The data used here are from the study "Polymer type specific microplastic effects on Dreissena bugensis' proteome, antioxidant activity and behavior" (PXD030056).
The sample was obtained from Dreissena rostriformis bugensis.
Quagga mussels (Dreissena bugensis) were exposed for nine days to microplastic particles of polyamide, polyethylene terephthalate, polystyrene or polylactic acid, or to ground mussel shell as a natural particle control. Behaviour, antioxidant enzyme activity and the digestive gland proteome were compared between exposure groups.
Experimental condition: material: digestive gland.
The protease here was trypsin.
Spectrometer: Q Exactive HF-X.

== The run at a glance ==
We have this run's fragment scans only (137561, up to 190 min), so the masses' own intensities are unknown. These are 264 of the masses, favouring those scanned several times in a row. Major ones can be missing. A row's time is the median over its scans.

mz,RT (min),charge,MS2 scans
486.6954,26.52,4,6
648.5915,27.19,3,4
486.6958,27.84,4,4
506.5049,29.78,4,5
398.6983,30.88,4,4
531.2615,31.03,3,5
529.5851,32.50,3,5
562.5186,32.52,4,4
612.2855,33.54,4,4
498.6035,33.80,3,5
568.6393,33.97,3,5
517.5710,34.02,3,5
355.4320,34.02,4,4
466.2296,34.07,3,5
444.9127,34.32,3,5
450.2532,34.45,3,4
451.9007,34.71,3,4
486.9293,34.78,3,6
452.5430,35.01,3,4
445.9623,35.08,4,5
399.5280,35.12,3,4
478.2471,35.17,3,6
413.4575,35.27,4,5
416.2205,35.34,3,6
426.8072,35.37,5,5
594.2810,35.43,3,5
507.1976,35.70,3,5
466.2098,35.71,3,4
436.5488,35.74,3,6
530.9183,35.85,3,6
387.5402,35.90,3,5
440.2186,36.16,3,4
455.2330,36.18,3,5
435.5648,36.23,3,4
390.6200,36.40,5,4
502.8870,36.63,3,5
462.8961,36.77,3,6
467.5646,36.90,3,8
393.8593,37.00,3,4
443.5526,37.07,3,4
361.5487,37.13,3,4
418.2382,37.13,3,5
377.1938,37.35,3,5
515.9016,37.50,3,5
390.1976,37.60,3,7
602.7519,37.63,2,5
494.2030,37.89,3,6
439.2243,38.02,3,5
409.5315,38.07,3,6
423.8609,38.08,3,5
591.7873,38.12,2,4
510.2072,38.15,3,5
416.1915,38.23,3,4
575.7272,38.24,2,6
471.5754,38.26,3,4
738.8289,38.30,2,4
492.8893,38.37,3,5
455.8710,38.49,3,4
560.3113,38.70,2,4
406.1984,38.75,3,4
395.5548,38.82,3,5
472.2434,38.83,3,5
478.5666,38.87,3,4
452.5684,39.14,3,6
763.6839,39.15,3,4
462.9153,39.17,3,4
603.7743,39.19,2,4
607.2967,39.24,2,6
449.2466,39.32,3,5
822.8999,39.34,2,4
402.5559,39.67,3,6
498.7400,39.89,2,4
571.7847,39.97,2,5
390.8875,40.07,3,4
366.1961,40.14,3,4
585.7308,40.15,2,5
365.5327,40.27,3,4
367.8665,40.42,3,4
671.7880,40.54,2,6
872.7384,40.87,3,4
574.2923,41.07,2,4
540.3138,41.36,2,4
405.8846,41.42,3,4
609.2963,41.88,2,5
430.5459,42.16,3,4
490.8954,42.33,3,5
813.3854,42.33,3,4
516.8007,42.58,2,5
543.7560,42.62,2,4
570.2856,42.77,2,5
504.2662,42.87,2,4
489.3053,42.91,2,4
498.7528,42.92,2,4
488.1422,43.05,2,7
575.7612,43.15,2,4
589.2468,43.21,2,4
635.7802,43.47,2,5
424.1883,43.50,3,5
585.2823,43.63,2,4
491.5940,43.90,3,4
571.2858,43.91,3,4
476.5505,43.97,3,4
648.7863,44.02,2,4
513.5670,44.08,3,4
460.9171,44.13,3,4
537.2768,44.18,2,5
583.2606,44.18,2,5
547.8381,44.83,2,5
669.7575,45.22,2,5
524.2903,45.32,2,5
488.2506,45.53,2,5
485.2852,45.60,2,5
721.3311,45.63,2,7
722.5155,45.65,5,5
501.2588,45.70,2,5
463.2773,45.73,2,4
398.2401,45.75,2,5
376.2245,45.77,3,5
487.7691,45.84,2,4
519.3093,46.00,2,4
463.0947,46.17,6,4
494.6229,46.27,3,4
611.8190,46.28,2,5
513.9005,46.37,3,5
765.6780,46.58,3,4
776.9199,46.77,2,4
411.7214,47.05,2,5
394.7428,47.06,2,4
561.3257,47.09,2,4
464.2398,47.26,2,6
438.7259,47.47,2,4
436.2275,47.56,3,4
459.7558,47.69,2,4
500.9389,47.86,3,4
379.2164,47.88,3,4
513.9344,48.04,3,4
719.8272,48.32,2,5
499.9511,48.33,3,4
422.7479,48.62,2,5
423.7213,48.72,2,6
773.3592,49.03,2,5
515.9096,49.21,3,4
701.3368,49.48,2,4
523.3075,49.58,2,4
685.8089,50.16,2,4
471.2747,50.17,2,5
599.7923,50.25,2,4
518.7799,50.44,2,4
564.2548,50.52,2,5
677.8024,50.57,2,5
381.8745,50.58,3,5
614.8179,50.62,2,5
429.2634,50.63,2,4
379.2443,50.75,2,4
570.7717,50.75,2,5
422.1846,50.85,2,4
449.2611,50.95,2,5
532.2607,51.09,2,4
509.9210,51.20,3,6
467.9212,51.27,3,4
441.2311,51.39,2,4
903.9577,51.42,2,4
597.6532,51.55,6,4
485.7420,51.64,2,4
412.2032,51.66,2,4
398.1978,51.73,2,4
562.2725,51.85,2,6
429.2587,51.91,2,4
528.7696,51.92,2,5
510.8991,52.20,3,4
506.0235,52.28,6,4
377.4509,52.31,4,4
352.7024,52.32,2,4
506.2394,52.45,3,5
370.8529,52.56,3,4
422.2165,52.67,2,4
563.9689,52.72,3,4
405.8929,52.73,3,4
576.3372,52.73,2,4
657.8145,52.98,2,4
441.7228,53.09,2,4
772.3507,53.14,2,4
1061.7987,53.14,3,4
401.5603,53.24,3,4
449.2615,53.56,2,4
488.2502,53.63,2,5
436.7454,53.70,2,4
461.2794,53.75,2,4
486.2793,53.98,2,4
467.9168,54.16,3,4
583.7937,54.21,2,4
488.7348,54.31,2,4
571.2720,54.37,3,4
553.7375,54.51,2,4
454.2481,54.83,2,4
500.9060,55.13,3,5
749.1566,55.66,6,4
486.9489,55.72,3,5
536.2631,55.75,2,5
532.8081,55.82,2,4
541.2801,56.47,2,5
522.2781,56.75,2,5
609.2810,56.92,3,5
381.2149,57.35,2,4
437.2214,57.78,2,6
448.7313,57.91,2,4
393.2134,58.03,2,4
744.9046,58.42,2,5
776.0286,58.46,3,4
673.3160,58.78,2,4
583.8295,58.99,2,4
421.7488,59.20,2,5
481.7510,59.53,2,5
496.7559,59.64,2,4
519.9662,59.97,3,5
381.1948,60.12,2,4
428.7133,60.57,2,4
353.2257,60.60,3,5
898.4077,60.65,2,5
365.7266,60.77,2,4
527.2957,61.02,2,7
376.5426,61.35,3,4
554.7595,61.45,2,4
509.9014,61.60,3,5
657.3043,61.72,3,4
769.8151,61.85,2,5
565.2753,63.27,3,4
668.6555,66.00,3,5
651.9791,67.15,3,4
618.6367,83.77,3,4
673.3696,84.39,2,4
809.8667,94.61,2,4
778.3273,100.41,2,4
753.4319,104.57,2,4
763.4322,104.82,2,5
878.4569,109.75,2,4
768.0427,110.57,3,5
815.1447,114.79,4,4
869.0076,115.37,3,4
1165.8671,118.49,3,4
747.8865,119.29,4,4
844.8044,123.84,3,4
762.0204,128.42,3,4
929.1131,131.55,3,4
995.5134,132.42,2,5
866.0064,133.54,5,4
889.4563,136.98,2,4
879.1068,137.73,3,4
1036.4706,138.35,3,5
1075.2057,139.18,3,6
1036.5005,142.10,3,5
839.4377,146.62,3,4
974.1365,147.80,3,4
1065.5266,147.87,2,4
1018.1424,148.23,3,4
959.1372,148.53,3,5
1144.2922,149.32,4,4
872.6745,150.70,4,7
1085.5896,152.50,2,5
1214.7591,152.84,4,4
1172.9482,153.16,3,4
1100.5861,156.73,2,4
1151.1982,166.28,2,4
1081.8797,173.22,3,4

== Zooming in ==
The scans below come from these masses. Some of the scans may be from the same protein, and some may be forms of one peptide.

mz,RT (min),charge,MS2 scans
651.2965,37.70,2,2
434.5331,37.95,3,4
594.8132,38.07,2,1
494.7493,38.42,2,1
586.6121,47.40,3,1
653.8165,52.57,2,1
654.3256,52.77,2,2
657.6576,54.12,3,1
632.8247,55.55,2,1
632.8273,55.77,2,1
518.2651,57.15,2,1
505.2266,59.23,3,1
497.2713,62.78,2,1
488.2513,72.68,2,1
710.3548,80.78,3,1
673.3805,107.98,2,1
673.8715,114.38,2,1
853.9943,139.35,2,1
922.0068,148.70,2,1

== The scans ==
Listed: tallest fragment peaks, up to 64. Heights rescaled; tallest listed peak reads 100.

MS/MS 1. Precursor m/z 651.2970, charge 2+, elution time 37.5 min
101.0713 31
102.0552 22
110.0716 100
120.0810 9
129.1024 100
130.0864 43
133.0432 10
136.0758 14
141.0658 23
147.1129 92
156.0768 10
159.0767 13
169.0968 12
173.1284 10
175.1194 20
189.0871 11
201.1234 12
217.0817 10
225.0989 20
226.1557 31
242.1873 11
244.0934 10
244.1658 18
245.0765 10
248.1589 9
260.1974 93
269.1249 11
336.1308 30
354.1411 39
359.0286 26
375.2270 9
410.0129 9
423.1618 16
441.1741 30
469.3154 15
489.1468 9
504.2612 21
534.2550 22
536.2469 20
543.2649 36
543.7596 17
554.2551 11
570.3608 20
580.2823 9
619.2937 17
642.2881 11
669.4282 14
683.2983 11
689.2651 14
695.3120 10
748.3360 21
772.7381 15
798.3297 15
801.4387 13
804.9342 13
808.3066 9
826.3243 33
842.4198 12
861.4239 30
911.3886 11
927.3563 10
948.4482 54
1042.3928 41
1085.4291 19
ID: not identified

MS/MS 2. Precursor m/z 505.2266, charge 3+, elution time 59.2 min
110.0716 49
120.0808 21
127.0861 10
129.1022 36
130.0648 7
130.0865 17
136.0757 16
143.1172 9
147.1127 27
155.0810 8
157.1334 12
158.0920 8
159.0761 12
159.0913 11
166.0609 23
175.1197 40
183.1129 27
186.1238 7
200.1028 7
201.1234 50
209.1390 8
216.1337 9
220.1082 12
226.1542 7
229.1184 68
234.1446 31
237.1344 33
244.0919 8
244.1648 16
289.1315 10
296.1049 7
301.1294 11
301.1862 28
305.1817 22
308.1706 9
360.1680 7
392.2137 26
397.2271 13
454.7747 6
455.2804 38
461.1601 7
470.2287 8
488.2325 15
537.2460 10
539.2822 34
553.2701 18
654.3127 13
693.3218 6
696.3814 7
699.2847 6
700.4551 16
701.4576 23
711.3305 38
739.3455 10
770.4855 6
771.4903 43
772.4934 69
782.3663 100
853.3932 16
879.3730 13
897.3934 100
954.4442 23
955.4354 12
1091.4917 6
ID: VC[Carbamidomethyl]YHTNWSQYR [99%]
Protein: Chitinase (DPMN_032633, A0A9D4M4A9, Dreissena polymorpha)
Marked peaks:
110.0716  imm. H
136.0757  imm. Y
158.0920  y1-NH3+
159.0913  imm. W
175.1197  y1+
537.2460  y8-H2O++
553.2701  y4+
699.2847  y10-NH3++
739.3455  y5+
853.3932  y6+
954.4442  y7+
1091.4917  y8+

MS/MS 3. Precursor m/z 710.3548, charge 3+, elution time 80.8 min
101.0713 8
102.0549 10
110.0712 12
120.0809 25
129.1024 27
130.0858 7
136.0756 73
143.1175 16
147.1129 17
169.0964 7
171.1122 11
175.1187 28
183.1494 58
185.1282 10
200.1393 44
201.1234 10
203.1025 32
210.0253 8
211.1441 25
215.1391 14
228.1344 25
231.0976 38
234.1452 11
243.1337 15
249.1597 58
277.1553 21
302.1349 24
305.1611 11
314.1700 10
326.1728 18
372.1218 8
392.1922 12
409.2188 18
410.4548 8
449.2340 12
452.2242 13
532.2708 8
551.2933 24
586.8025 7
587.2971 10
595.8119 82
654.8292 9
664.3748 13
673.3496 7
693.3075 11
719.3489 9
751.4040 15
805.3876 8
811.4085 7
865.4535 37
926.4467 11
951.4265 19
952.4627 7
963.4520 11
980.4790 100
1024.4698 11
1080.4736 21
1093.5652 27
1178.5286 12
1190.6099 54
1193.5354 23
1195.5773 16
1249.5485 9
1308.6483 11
ID: no confident match

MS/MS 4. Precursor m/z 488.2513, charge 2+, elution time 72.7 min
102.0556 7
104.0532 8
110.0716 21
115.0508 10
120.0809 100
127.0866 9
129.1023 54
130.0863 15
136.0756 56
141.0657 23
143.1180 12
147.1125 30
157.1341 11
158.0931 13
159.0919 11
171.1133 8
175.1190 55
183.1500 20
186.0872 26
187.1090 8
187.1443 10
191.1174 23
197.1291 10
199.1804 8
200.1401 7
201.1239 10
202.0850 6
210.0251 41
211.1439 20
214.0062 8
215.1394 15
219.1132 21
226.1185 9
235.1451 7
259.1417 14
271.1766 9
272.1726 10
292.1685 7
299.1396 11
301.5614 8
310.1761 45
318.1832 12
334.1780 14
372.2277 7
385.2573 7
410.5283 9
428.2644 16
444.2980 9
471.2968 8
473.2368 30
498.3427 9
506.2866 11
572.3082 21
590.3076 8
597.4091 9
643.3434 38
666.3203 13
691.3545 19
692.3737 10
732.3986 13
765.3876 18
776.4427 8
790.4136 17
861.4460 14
ID: GGAFAVYYK [99%]
Protein: Beta-lactamase-related domain-containing protein (DPMN_151795, A0A9D4J7Q3, Dreissena polymorpha)
Marked peaks:
115.0508  b2+
120.0809  imm. F
129.1023  y1-H2O+
130.0863  y1-NH3+
136.0756  imm. Y
147.1125  y1+
158.0931  a3+
186.0872  b3+
310.1761  y2+
318.1832  internal FAV
334.1780  internal AVY
473.2368  y3+
572.3082  y4+
643.3434  y5+
666.3203  b7+
790.4136  y6+
861.4460  y7+

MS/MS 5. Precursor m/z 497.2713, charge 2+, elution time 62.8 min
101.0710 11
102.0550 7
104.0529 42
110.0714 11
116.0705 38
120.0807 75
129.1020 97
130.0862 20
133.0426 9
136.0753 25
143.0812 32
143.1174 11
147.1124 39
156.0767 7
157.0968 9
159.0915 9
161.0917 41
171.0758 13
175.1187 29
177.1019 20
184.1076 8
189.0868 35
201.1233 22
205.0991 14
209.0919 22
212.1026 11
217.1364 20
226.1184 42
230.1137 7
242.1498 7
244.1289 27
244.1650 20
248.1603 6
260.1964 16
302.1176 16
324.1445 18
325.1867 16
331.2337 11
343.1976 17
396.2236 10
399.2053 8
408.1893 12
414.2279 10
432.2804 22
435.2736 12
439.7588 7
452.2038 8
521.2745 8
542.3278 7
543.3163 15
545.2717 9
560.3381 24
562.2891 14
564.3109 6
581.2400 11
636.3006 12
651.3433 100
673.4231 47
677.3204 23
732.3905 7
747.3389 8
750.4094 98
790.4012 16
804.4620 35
ID: not identified

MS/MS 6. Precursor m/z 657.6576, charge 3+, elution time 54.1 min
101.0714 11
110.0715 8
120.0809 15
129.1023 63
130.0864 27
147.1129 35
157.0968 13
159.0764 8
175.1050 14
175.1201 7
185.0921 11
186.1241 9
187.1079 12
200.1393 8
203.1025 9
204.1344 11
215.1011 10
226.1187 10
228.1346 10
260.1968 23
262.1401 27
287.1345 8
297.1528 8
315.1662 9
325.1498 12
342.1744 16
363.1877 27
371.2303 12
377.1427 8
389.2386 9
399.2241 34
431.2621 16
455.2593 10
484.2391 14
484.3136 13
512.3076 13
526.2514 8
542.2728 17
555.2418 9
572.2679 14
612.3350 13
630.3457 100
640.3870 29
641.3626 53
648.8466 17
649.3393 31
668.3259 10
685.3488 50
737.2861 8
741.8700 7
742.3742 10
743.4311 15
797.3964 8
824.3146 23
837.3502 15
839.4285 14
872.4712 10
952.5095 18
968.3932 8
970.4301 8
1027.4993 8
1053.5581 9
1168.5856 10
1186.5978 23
ID: TTSAQIEGGVHNLHSYEK [90%]
Protein: IMP dehydrogenase/GMP reductase domain-containing protein (DPMN_121150, A0A9D4GLV9, Dreissena polymorpha)
Marked peaks:
101.0714  imm. Q
110.0715  imm. H
129.1023  y1-H2O+
130.0864  y1-NH3+
147.1129  y1+
175.1050  a2+
185.0921  b2-H2O+
203.1025  b2+
262.1401  a3+
526.2514  y4+
741.8700  y13++
742.3742  y13++ iso1
1027.4993  y8+

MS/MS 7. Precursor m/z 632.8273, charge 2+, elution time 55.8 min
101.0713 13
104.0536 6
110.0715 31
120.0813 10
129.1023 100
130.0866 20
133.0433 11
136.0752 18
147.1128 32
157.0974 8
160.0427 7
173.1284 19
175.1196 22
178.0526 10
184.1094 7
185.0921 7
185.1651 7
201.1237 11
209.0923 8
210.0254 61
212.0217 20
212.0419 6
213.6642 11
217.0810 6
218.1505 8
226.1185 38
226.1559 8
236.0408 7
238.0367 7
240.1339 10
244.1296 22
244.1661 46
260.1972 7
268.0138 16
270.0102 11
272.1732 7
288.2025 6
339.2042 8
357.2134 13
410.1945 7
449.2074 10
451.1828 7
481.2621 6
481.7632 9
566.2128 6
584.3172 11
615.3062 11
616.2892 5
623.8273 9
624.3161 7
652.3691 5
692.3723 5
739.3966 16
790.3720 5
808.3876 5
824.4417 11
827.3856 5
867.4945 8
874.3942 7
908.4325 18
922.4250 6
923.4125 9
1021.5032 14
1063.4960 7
ID: DKIDTAYDVPK [99%]
Protein: Chitinase (DPMN_032633, A0A9D4M4A9, Dreissena polymorpha)
Marked peaks:
129.1023  y1-H2O+
130.0866  y1-NH3+
136.0752  imm. Y
147.1128  y1+
226.1185  b2-H2O+
226.1559  y2-H2O+
244.1296  b2+
244.1661  y2+
339.2042  b3-H2O+
357.2134  b3+
449.2074  internal AYDV
451.1828  internal DTAY
623.8273  p-H2O++
624.3161  p-NH3++
692.3723  y6+
790.3720  b7-NH3+
908.4325  y8+
922.4250  b8+
1021.5032  b9+

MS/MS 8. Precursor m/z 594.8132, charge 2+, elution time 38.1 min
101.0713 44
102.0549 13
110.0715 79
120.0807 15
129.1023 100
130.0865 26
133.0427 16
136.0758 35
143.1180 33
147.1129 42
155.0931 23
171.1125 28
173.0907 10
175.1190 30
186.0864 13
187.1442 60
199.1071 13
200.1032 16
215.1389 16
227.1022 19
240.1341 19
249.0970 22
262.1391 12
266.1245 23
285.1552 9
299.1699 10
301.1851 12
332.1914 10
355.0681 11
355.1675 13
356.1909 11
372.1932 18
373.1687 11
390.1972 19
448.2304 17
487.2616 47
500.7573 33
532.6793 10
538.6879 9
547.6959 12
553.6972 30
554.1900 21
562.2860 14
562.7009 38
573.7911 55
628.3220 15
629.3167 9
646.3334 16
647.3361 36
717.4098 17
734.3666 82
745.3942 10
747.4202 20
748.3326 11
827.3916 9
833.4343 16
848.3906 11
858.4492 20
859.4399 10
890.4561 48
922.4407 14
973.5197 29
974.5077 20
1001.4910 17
ID: VAQGVSGSIQDK [99%]
Protein: IMP dehydrogenase/GMP reductase domain-containing protein (DPMN_121150, A0A9D4GLV9, Dreissena polymorpha)
Marked peaks:
101.0713  imm. Q
129.1023  y1-H2O+
130.0865  y1-NH3+
143.1180  a2+
147.1129  y1+
171.1125  b2+
262.1391  y2+
285.1552  internal QGV
299.1699  b3+
356.1909  b4+
373.1687  y3-NH3+
390.1972  y3+
500.7573  y10-H2O++
647.3361  y6+
734.3666  y7+
833.4343  y8+
890.4561  y9+
1001.4910  y10-NH3+

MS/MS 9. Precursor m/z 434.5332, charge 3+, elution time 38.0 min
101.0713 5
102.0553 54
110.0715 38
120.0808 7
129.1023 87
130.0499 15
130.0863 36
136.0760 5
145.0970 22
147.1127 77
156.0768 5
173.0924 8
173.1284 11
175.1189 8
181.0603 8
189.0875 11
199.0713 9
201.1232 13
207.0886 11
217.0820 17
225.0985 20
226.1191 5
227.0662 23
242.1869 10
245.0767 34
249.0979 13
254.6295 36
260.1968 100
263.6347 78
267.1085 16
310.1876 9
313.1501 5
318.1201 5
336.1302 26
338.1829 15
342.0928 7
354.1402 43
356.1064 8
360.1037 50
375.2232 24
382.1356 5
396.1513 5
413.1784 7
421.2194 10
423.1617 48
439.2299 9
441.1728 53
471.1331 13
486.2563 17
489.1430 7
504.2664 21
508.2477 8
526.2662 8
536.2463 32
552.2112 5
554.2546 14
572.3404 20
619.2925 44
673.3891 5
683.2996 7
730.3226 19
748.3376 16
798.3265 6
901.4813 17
ID: no confident match

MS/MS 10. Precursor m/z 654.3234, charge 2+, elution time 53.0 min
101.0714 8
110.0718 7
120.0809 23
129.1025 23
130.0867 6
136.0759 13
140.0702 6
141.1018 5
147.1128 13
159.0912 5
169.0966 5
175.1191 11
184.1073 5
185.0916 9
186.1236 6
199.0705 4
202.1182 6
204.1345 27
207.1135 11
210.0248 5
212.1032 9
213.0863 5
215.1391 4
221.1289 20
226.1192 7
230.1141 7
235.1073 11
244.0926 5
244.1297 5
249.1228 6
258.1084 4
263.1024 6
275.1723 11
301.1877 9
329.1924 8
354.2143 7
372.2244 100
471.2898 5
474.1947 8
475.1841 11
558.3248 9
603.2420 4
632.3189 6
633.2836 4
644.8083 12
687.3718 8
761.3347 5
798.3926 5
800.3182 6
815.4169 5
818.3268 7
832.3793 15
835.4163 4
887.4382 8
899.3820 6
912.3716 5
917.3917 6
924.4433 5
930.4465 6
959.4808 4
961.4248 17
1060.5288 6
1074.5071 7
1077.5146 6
ID: QTFDQESVPAGK as its M+1 isotope [90%]
Protein: Chitinase (DPMN_032633, A0A9D4M4A9, Dreissena polymorpha)
Marked peaks:
101.0714  a1+
120.0809  imm. F
129.1025  y1-H2O+
130.0867  y1-NH3+
141.1018  internal PA-CO
147.1128  y1+
169.0966  internal PA
186.1236  y2-H2O+
202.1182  a2+
204.1345  y2+
212.1032  b2-H2O+
213.0863  b2-NH3+
221.1289  internal TF-CO
226.1192  internal PAG
230.1141  b2+
235.1073  internal FD-CO
244.0926  internal DQ
249.1228  internal TF
258.1084  internal QE
263.1024  internal FD
275.1723  y3+
354.2143  y4-H2O+
372.2244  y4+
471.2898  y5+
474.1947  b4-H2O+
475.1841  b4-NH3+
558.3248  y6+
603.2420  b5-NH3+
644.8083  p-H2O++
687.3718  y7+
798.3926  y8-NH3+
815.4169  y8+
818.3268  b7-H2O+
917.3917  b8-H2O+
930.4465  y9+
1077.5146  y10+

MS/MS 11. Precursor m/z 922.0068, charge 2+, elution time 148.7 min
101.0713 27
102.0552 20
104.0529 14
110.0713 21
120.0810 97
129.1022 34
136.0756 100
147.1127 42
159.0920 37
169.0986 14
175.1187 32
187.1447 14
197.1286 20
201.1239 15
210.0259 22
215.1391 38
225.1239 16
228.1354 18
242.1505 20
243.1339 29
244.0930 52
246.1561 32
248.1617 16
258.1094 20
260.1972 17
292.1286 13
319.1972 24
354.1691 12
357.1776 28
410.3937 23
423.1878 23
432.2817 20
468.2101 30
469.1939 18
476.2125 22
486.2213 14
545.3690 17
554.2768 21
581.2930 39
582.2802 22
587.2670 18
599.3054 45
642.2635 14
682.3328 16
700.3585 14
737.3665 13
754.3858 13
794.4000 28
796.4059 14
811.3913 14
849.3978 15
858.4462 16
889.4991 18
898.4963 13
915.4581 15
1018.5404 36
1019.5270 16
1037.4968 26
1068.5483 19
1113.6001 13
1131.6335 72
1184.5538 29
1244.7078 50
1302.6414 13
ID: ELENLILENTELLATK [99%]
Protein: RH1 domain-containing protein (DPMN_107133, A0A9D4K6K6, Dreissena polymorpha)
Marked peaks:
102.0552  a1+
129.1022  y1-H2O+
147.1127  y1+
215.1391  a2+
225.1239  b2-H2O+
243.1339  b2+
248.1617  y2+
319.1972  y3+
354.1691  b3-H2O+
357.1776  internal LEN
432.2817  y4+
468.2101  b4-H2O+
469.1939  b4-NH3+
486.2213  b4+
545.3690  y5+
581.2930  b5-H2O+
582.2802  b5-NH3+
599.3054  b5+
889.4991  y8+
1018.5404  y9+
1068.5483  b9+
1131.6335  y10+
1244.7078  y11+

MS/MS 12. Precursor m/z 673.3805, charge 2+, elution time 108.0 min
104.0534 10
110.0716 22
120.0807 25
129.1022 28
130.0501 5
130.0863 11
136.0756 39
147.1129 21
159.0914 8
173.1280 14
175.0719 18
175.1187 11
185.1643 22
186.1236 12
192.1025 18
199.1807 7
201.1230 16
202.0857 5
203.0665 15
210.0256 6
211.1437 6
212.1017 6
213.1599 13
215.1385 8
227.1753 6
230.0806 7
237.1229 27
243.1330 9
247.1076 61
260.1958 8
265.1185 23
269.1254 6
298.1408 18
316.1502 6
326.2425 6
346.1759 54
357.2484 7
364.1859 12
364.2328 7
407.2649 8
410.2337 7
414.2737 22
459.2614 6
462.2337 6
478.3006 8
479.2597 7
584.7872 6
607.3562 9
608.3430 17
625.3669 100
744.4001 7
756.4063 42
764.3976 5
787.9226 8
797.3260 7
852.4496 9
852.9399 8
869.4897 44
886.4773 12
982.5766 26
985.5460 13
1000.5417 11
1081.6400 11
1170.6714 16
ID: YTVILMPNGPLK [99%]
Protein: Uncharacterized protein (DPMN_031732, A0A9D4M0H8, Dreissena polymorpha)
Marked peaks:
104.0534  imm. M
129.1022  y1-H2O+
130.0863  y1-NH3+
136.0756  imm. Y
147.1129  y1+
173.1280  internal TV-CO
185.1643  internal VI-CO
199.1807  internal IL-CO
201.1230  internal TV
211.1437  internal PL
212.1017  internal PN
213.1599  internal VI
227.1753  internal IL
237.1229  a2+
247.1076  b2-H2O+
260.1958  y2+
265.1185  b2+
269.1254  internal PNG
326.2425  internal VIL
346.1759  b3-H2O+
357.2484  y3+
364.1859  b3+
414.2737  y4+
459.2614  b4-H2O+
479.2597  internal PNGPL
608.3430  y6-NH3+
625.3669  y6+
756.4063  y7+
869.4897  y8+
982.5766  y9+
1081.6400  y10+

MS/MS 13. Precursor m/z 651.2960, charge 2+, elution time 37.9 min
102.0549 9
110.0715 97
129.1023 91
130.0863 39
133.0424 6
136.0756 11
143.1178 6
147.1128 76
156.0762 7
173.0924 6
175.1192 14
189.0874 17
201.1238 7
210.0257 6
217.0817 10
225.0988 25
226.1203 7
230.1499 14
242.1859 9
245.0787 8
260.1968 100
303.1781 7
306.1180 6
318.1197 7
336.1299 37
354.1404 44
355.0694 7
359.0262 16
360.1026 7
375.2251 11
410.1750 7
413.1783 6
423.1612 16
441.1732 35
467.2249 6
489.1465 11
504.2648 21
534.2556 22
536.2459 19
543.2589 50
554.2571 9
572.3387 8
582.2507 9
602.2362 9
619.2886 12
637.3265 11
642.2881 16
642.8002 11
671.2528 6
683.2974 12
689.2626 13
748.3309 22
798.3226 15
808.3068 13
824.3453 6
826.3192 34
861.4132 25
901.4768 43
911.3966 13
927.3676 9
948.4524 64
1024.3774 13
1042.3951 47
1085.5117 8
ID: unidentified

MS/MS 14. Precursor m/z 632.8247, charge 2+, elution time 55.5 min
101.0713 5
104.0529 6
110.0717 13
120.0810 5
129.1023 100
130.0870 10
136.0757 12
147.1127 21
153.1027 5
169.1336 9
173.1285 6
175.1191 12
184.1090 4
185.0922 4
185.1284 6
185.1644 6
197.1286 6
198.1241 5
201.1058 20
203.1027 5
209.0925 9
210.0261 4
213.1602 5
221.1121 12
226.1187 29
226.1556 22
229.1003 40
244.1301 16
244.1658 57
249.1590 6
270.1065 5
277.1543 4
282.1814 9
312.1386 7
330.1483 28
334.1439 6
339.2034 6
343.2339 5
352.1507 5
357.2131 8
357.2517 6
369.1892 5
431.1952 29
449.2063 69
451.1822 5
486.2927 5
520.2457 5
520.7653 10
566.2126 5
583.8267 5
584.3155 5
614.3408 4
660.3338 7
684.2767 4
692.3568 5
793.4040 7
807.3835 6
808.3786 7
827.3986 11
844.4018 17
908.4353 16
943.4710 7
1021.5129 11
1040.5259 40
The same precursor as scan 7 and at about the same time. The peaks in common include scan 7's b2+, b3+, y1+, y2+, y6+ and y8+.
ID: DKIDTAYDVPK [99%]
Protein: Chitinase (DPMN_032633, A0A9D4M4A9, Dreissena polymorpha)
Marked peaks:
129.1023  y1-H2O+
130.0870  y1-NH3+
136.0757  imm. Y
147.1127  y1+
226.1187  b2-H2O+
226.1556  y2-H2O+
244.1301  b2+
244.1658  y2+
339.2034  b3-H2O+
343.2339  y3+
357.2131  b3+
449.2063  internal AYDV
451.1822  internal DTAY
692.3568  y6+
793.4040  y7+
807.3835  b7+
908.4353  y8+
1021.5129  y9+

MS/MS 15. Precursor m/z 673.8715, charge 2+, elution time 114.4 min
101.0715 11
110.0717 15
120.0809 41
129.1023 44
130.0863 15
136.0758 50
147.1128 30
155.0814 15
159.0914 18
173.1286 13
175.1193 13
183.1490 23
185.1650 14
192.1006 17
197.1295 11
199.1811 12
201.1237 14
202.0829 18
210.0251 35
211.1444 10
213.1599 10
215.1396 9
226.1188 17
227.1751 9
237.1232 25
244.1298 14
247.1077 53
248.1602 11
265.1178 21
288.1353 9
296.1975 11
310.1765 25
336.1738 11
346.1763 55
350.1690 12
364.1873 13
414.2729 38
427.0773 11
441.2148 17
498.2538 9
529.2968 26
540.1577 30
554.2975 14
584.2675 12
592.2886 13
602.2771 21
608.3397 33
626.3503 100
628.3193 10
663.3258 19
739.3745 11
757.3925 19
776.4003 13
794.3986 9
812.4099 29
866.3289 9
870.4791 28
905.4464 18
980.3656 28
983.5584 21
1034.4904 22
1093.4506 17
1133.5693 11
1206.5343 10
Against scan 12, the neutral mass is about 0.98 Da heavier. The peaks in common include that scan's b2+, b3+, y1+ and y4+. Moved by the same mass: that scan's y6+ to 626.3503, y7+ to 757.3925, y8+ to 870.4791, y9+ to 983.5584.
ID: YTVILMPN[Deamidated]GPLK [99%]
Protein: Uncharacterized protein (DPMN_031732, A0A9D4M0H8, Dreissena polymorpha)
Marked peaks:
129.1023  y1-H2O+
130.0863  y1-NH3+
136.0758  imm. Y
147.1128  y1+
237.1232  a2+
247.1077  b2-H2O+
265.1178  b2+
346.1763  b3-H2O+
364.1873  b3+
414.2729  y4+
529.2968  y5+
626.3503  y6+
757.3925  y7+
870.4791  y8+
983.5584  y9+

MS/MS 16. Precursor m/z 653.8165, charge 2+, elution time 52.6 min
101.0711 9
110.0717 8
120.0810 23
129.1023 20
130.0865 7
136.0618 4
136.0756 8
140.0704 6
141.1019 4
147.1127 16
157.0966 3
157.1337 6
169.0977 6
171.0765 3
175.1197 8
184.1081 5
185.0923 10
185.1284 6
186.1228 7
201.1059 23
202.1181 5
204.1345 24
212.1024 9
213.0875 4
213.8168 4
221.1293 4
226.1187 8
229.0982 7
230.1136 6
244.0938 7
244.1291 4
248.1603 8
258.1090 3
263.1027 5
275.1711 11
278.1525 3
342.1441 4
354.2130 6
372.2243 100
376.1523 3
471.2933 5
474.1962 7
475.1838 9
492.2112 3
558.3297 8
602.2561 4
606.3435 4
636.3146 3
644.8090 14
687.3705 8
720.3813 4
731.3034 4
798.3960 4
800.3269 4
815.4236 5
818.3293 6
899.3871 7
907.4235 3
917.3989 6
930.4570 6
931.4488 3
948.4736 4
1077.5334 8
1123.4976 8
ID: QTFDQESVPAGK [99%]
Protein: Chitinase (DPMN_032633, A0A9D4M4A9, Dreissena polymorpha)
Marked peaks:
101.0711  a1+
120.0810  imm. F
129.1023  y1-H2O+
130.0865  y1-NH3+
141.1019  internal PA-CO
147.1127  y1+
169.0977  internal PA
186.1228  y2-H2O+
202.1181  a2+
204.1345  y2+
212.1024  b2-H2O+
213.0875  b2-NH3+
226.1187  internal PAG
230.1136  b2+
244.0938  internal DQ
258.1090  internal QE
263.1027  internal FD
275.1711  y3+
354.2130  y4-H2O+
372.2243  y4+
471.2933  y5+
474.1962  b4-H2O+
475.1838  b4-NH3+
492.2112  b4+
558.3297  y6+
602.2561  b5-H2O+
644.8090  p-H2O++
687.3705  y7+
731.3034  b6-H2O+
798.3960  y8-NH3+
815.4236  y8+
818.3293  b7-H2O+
917.3989  b8-H2O+
930.4570  y9+
1077.5334  y10+

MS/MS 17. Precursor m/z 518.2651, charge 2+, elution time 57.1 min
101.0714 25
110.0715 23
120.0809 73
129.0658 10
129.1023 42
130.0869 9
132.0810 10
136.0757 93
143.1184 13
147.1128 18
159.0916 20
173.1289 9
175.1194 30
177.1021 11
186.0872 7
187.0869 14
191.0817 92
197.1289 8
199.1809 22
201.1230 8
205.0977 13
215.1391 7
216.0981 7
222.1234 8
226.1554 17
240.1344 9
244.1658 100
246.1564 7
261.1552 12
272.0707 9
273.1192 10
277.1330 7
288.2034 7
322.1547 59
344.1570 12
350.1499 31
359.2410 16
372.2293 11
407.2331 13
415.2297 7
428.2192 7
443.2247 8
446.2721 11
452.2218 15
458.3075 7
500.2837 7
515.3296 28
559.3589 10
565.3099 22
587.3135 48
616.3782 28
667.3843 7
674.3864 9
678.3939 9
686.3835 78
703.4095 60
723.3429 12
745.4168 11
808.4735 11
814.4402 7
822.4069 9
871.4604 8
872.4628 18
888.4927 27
ID: YWVSQGAPK [99%]
Protein: Chitinase (DPMN_032633, A0A9D4M4A9, Dreissena polymorpha)
Marked peaks:
101.0714  imm. Q
129.1023  y1-H2O+
130.0869  y1-NH3+
136.0757  imm. Y
147.1128  y1+
159.0916  imm. W
226.1554  y2-H2O+
244.1658  y2+
273.1192  internal SQG
322.1547  a2+
344.1570  internal SQGA
350.1499  b2+
428.2192  y8-NH3++
500.2837  y5+
587.3135  y6+
686.3835  y7+
872.4628  y8+

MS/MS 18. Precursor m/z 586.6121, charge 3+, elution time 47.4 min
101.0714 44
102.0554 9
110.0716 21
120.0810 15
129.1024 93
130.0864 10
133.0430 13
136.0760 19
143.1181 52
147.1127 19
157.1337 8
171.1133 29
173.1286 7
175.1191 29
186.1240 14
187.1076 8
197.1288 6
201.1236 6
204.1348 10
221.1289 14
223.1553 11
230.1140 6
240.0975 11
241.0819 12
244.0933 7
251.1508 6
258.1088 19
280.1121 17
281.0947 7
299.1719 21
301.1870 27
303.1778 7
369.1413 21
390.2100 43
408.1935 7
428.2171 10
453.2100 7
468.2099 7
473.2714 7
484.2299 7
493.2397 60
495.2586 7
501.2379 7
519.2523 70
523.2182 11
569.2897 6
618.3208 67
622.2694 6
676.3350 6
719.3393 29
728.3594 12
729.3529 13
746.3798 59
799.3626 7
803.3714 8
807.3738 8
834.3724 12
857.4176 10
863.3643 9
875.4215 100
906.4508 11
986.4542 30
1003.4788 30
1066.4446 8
ID: GKQDGFYKDPVDC[Propionamide]SK [40%]
Protein: Chitinase (DPMN_032633, A0A9D4M4A9, Dreissena polymorpha), if the peptide is right
Marked peaks:
101.0714  imm. Q
120.0810  imm. F
129.1024  y1-H2O+
130.0864  y1-NH3+
136.0760  imm. Y
147.1127  y1+
186.1240  b2+
408.1935  y3+
523.2182  y4+
719.3393  y6+
834.3724  y7+
906.4508  b8-H2O+

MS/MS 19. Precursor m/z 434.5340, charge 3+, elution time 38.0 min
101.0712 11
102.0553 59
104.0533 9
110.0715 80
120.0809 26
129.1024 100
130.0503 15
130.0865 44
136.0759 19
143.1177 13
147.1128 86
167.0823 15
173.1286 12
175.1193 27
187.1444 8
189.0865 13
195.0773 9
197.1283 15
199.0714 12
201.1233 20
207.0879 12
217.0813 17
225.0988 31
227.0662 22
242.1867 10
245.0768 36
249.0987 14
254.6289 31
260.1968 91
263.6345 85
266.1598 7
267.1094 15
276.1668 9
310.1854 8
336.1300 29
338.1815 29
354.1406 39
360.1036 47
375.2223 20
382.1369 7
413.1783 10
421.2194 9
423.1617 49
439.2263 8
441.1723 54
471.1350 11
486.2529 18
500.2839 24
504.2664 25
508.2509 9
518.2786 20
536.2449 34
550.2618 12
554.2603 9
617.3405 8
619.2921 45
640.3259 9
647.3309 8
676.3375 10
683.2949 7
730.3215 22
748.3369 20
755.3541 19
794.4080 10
ID: no confident match

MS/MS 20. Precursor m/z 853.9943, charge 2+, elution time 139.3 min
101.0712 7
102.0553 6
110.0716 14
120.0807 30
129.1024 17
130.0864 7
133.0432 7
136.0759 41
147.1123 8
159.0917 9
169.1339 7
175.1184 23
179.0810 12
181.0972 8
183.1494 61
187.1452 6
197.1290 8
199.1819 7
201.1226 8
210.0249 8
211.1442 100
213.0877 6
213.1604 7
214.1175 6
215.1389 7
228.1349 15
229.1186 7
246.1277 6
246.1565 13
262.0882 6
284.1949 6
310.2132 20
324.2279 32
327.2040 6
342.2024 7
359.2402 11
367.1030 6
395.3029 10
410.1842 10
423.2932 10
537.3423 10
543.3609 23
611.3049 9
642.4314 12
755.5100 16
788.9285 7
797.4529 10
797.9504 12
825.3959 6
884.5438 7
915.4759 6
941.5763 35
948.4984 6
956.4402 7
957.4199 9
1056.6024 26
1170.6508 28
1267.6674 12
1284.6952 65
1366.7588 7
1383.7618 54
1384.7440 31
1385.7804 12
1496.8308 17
ID: LPIVNDNGELVALIAR [98%]
Protein: IMP dehydrogenase/GMP reductase domain-containing protein (DPMN_121150, A0A9D4GLV9, Dreissena polymorpha)
Marked peaks:
102.0553  imm. E
175.1184  y1+
183.1494  a2+
211.1442  b2+
213.1604  internal IV
214.1175  internal VN
246.1565  y2+
284.1949  internal LVA
310.2132  internal PIV
324.2279  b3+
327.2040  internal IVN
342.2024  internal ELV
359.2402  y3+
395.3029  a4+
423.2932  b4+
537.3423  b5+
543.3609  y5+
642.4314  y6+
755.5100  y7+
788.9285  y15-NH3++
797.4529  y15++
797.9504  y15++ iso1
884.5438  y8+
941.5763  y9+
1170.6508  y11+
1267.6674  y12-NH3+
1284.6952  y12+
1383.7618  y13+
1496.8308  y14+

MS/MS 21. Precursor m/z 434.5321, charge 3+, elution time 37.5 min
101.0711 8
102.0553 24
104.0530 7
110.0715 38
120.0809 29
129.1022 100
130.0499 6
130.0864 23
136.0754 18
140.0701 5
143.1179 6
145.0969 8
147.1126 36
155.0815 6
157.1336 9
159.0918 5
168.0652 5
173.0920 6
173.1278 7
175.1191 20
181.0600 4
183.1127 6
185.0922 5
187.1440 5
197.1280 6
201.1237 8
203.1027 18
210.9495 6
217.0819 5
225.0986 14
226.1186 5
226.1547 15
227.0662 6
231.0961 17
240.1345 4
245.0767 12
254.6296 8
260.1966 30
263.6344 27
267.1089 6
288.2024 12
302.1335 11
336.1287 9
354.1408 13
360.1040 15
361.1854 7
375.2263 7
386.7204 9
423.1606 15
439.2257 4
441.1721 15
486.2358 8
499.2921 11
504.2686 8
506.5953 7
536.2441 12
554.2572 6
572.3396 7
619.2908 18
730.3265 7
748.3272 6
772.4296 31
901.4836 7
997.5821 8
ID: no peptide assigned

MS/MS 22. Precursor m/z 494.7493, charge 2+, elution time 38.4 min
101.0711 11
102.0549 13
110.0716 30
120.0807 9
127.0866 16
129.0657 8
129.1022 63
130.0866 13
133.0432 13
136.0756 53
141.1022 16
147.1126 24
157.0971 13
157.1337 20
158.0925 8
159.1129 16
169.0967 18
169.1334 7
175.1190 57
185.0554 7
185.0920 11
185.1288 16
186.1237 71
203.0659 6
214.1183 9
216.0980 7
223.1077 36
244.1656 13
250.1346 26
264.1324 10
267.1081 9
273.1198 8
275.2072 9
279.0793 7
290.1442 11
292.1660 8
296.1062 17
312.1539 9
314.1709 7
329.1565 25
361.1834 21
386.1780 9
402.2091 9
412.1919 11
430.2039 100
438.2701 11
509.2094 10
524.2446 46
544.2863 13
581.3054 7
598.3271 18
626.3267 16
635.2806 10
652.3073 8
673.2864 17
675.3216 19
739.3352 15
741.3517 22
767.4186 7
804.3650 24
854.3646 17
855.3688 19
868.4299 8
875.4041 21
ID: IAEMANSPR [85%]
Protein: RH1 domain-containing protein (DPMN_107133, A0A9D4K6K6, Dreissena polymorpha)
Marked peaks:
102.0549  imm. E
157.1337  a2+
158.0925  y1-NH3+
175.1190  y1+
185.1288  b2+
264.1324  y5-NH3++
314.1709  b3+
329.1565  y6-H2O++
544.2863  y5+
675.3216  y6+
804.3650  y7+
875.4041  y8+

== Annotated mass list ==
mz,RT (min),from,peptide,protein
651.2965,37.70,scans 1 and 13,unassigned,-
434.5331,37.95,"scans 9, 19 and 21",unassigned,-
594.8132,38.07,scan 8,VAQGVSGSIQDK,IMP dehydrogenase/GMP reductase domain-containing protein (A0A9D4GLV9)
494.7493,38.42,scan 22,IAEMANSPR,RH1 domain-containing protein (A0A9D4K6K6)
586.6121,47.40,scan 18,GKQDGFYKDPVDC[Propionamide]SK (only a guess),"Chitinase (A0A9D4M4A9), if the peptide is right"
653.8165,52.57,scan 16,QTFDQESVPAGK,Chitinase (A0A9D4M4A9)
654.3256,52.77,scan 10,QTFDQESVPAGK as its M+1 isotope,Chitinase (A0A9D4M4A9)
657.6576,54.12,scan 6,TTSAQIEGGVHNLHSYEK,IMP dehydrogenase/GMP reductase domain-containing protein (A0A9D4GLV9)
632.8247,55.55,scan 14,DKIDTAYDVPK,Chitinase (A0A9D4M4A9)
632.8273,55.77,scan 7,DKIDTAYDVPK,Chitinase (A0A9D4M4A9)
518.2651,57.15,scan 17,YWVSQGAPK,Chitinase (A0A9D4M4A9)
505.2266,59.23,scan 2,VC[Carbamidomethyl]YHTNWSQYR,Chitinase (A0A9D4M4A9)
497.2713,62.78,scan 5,unassigned,-
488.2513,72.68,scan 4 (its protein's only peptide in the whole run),GGAFAVYYK,Beta-lactamase-related domain-containing protein (A0A9D4J7Q3) (rests on one peptide)
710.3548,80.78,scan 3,unassigned,-
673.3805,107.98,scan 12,YTVILMPNGPLK,Uncharacterized protein (A0A9D4M0H8)
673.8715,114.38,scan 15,YTVILMPN[Deamidated]GPLK,Uncharacterized protein (A0A9D4M0H8)
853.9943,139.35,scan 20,LPIVNDNGELVALIAR,IMP dehydrogenase/GMP reductase domain-containing protein (A0A9D4GLV9)
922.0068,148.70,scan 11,ELENLILENTELLATK,RH1 domain-containing protein (A0A9D4K6K6)

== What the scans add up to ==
- Scans 2, 7, 10, 14, 16 and 17: 4 peptides of Chitinase (DPMN_032633, A0A9D4M4A9, Dreissena polymorpha). These scans cover residues 33-43, 178-189, 203-213 and 263-271 of its 682 residues. Scan 18 may belong here too.
- Scans 6, 8 and 20: 3 peptides of IMP dehydrogenase/GMP reductase domain-containing protein (DPMN_121150, A0A9D4GLV9, Dreissena polymorpha). These scans cover residues 2-17, 232-243 and 287-304 of its 307 residues.
- Scans 11 and 22: 2 peptides of RH1 domain-containing protein (DPMN_107133, A0A9D4K6K6, Dreissena polymorpha). These scans cover residues 185-193 and 582-597 of its 650 residues.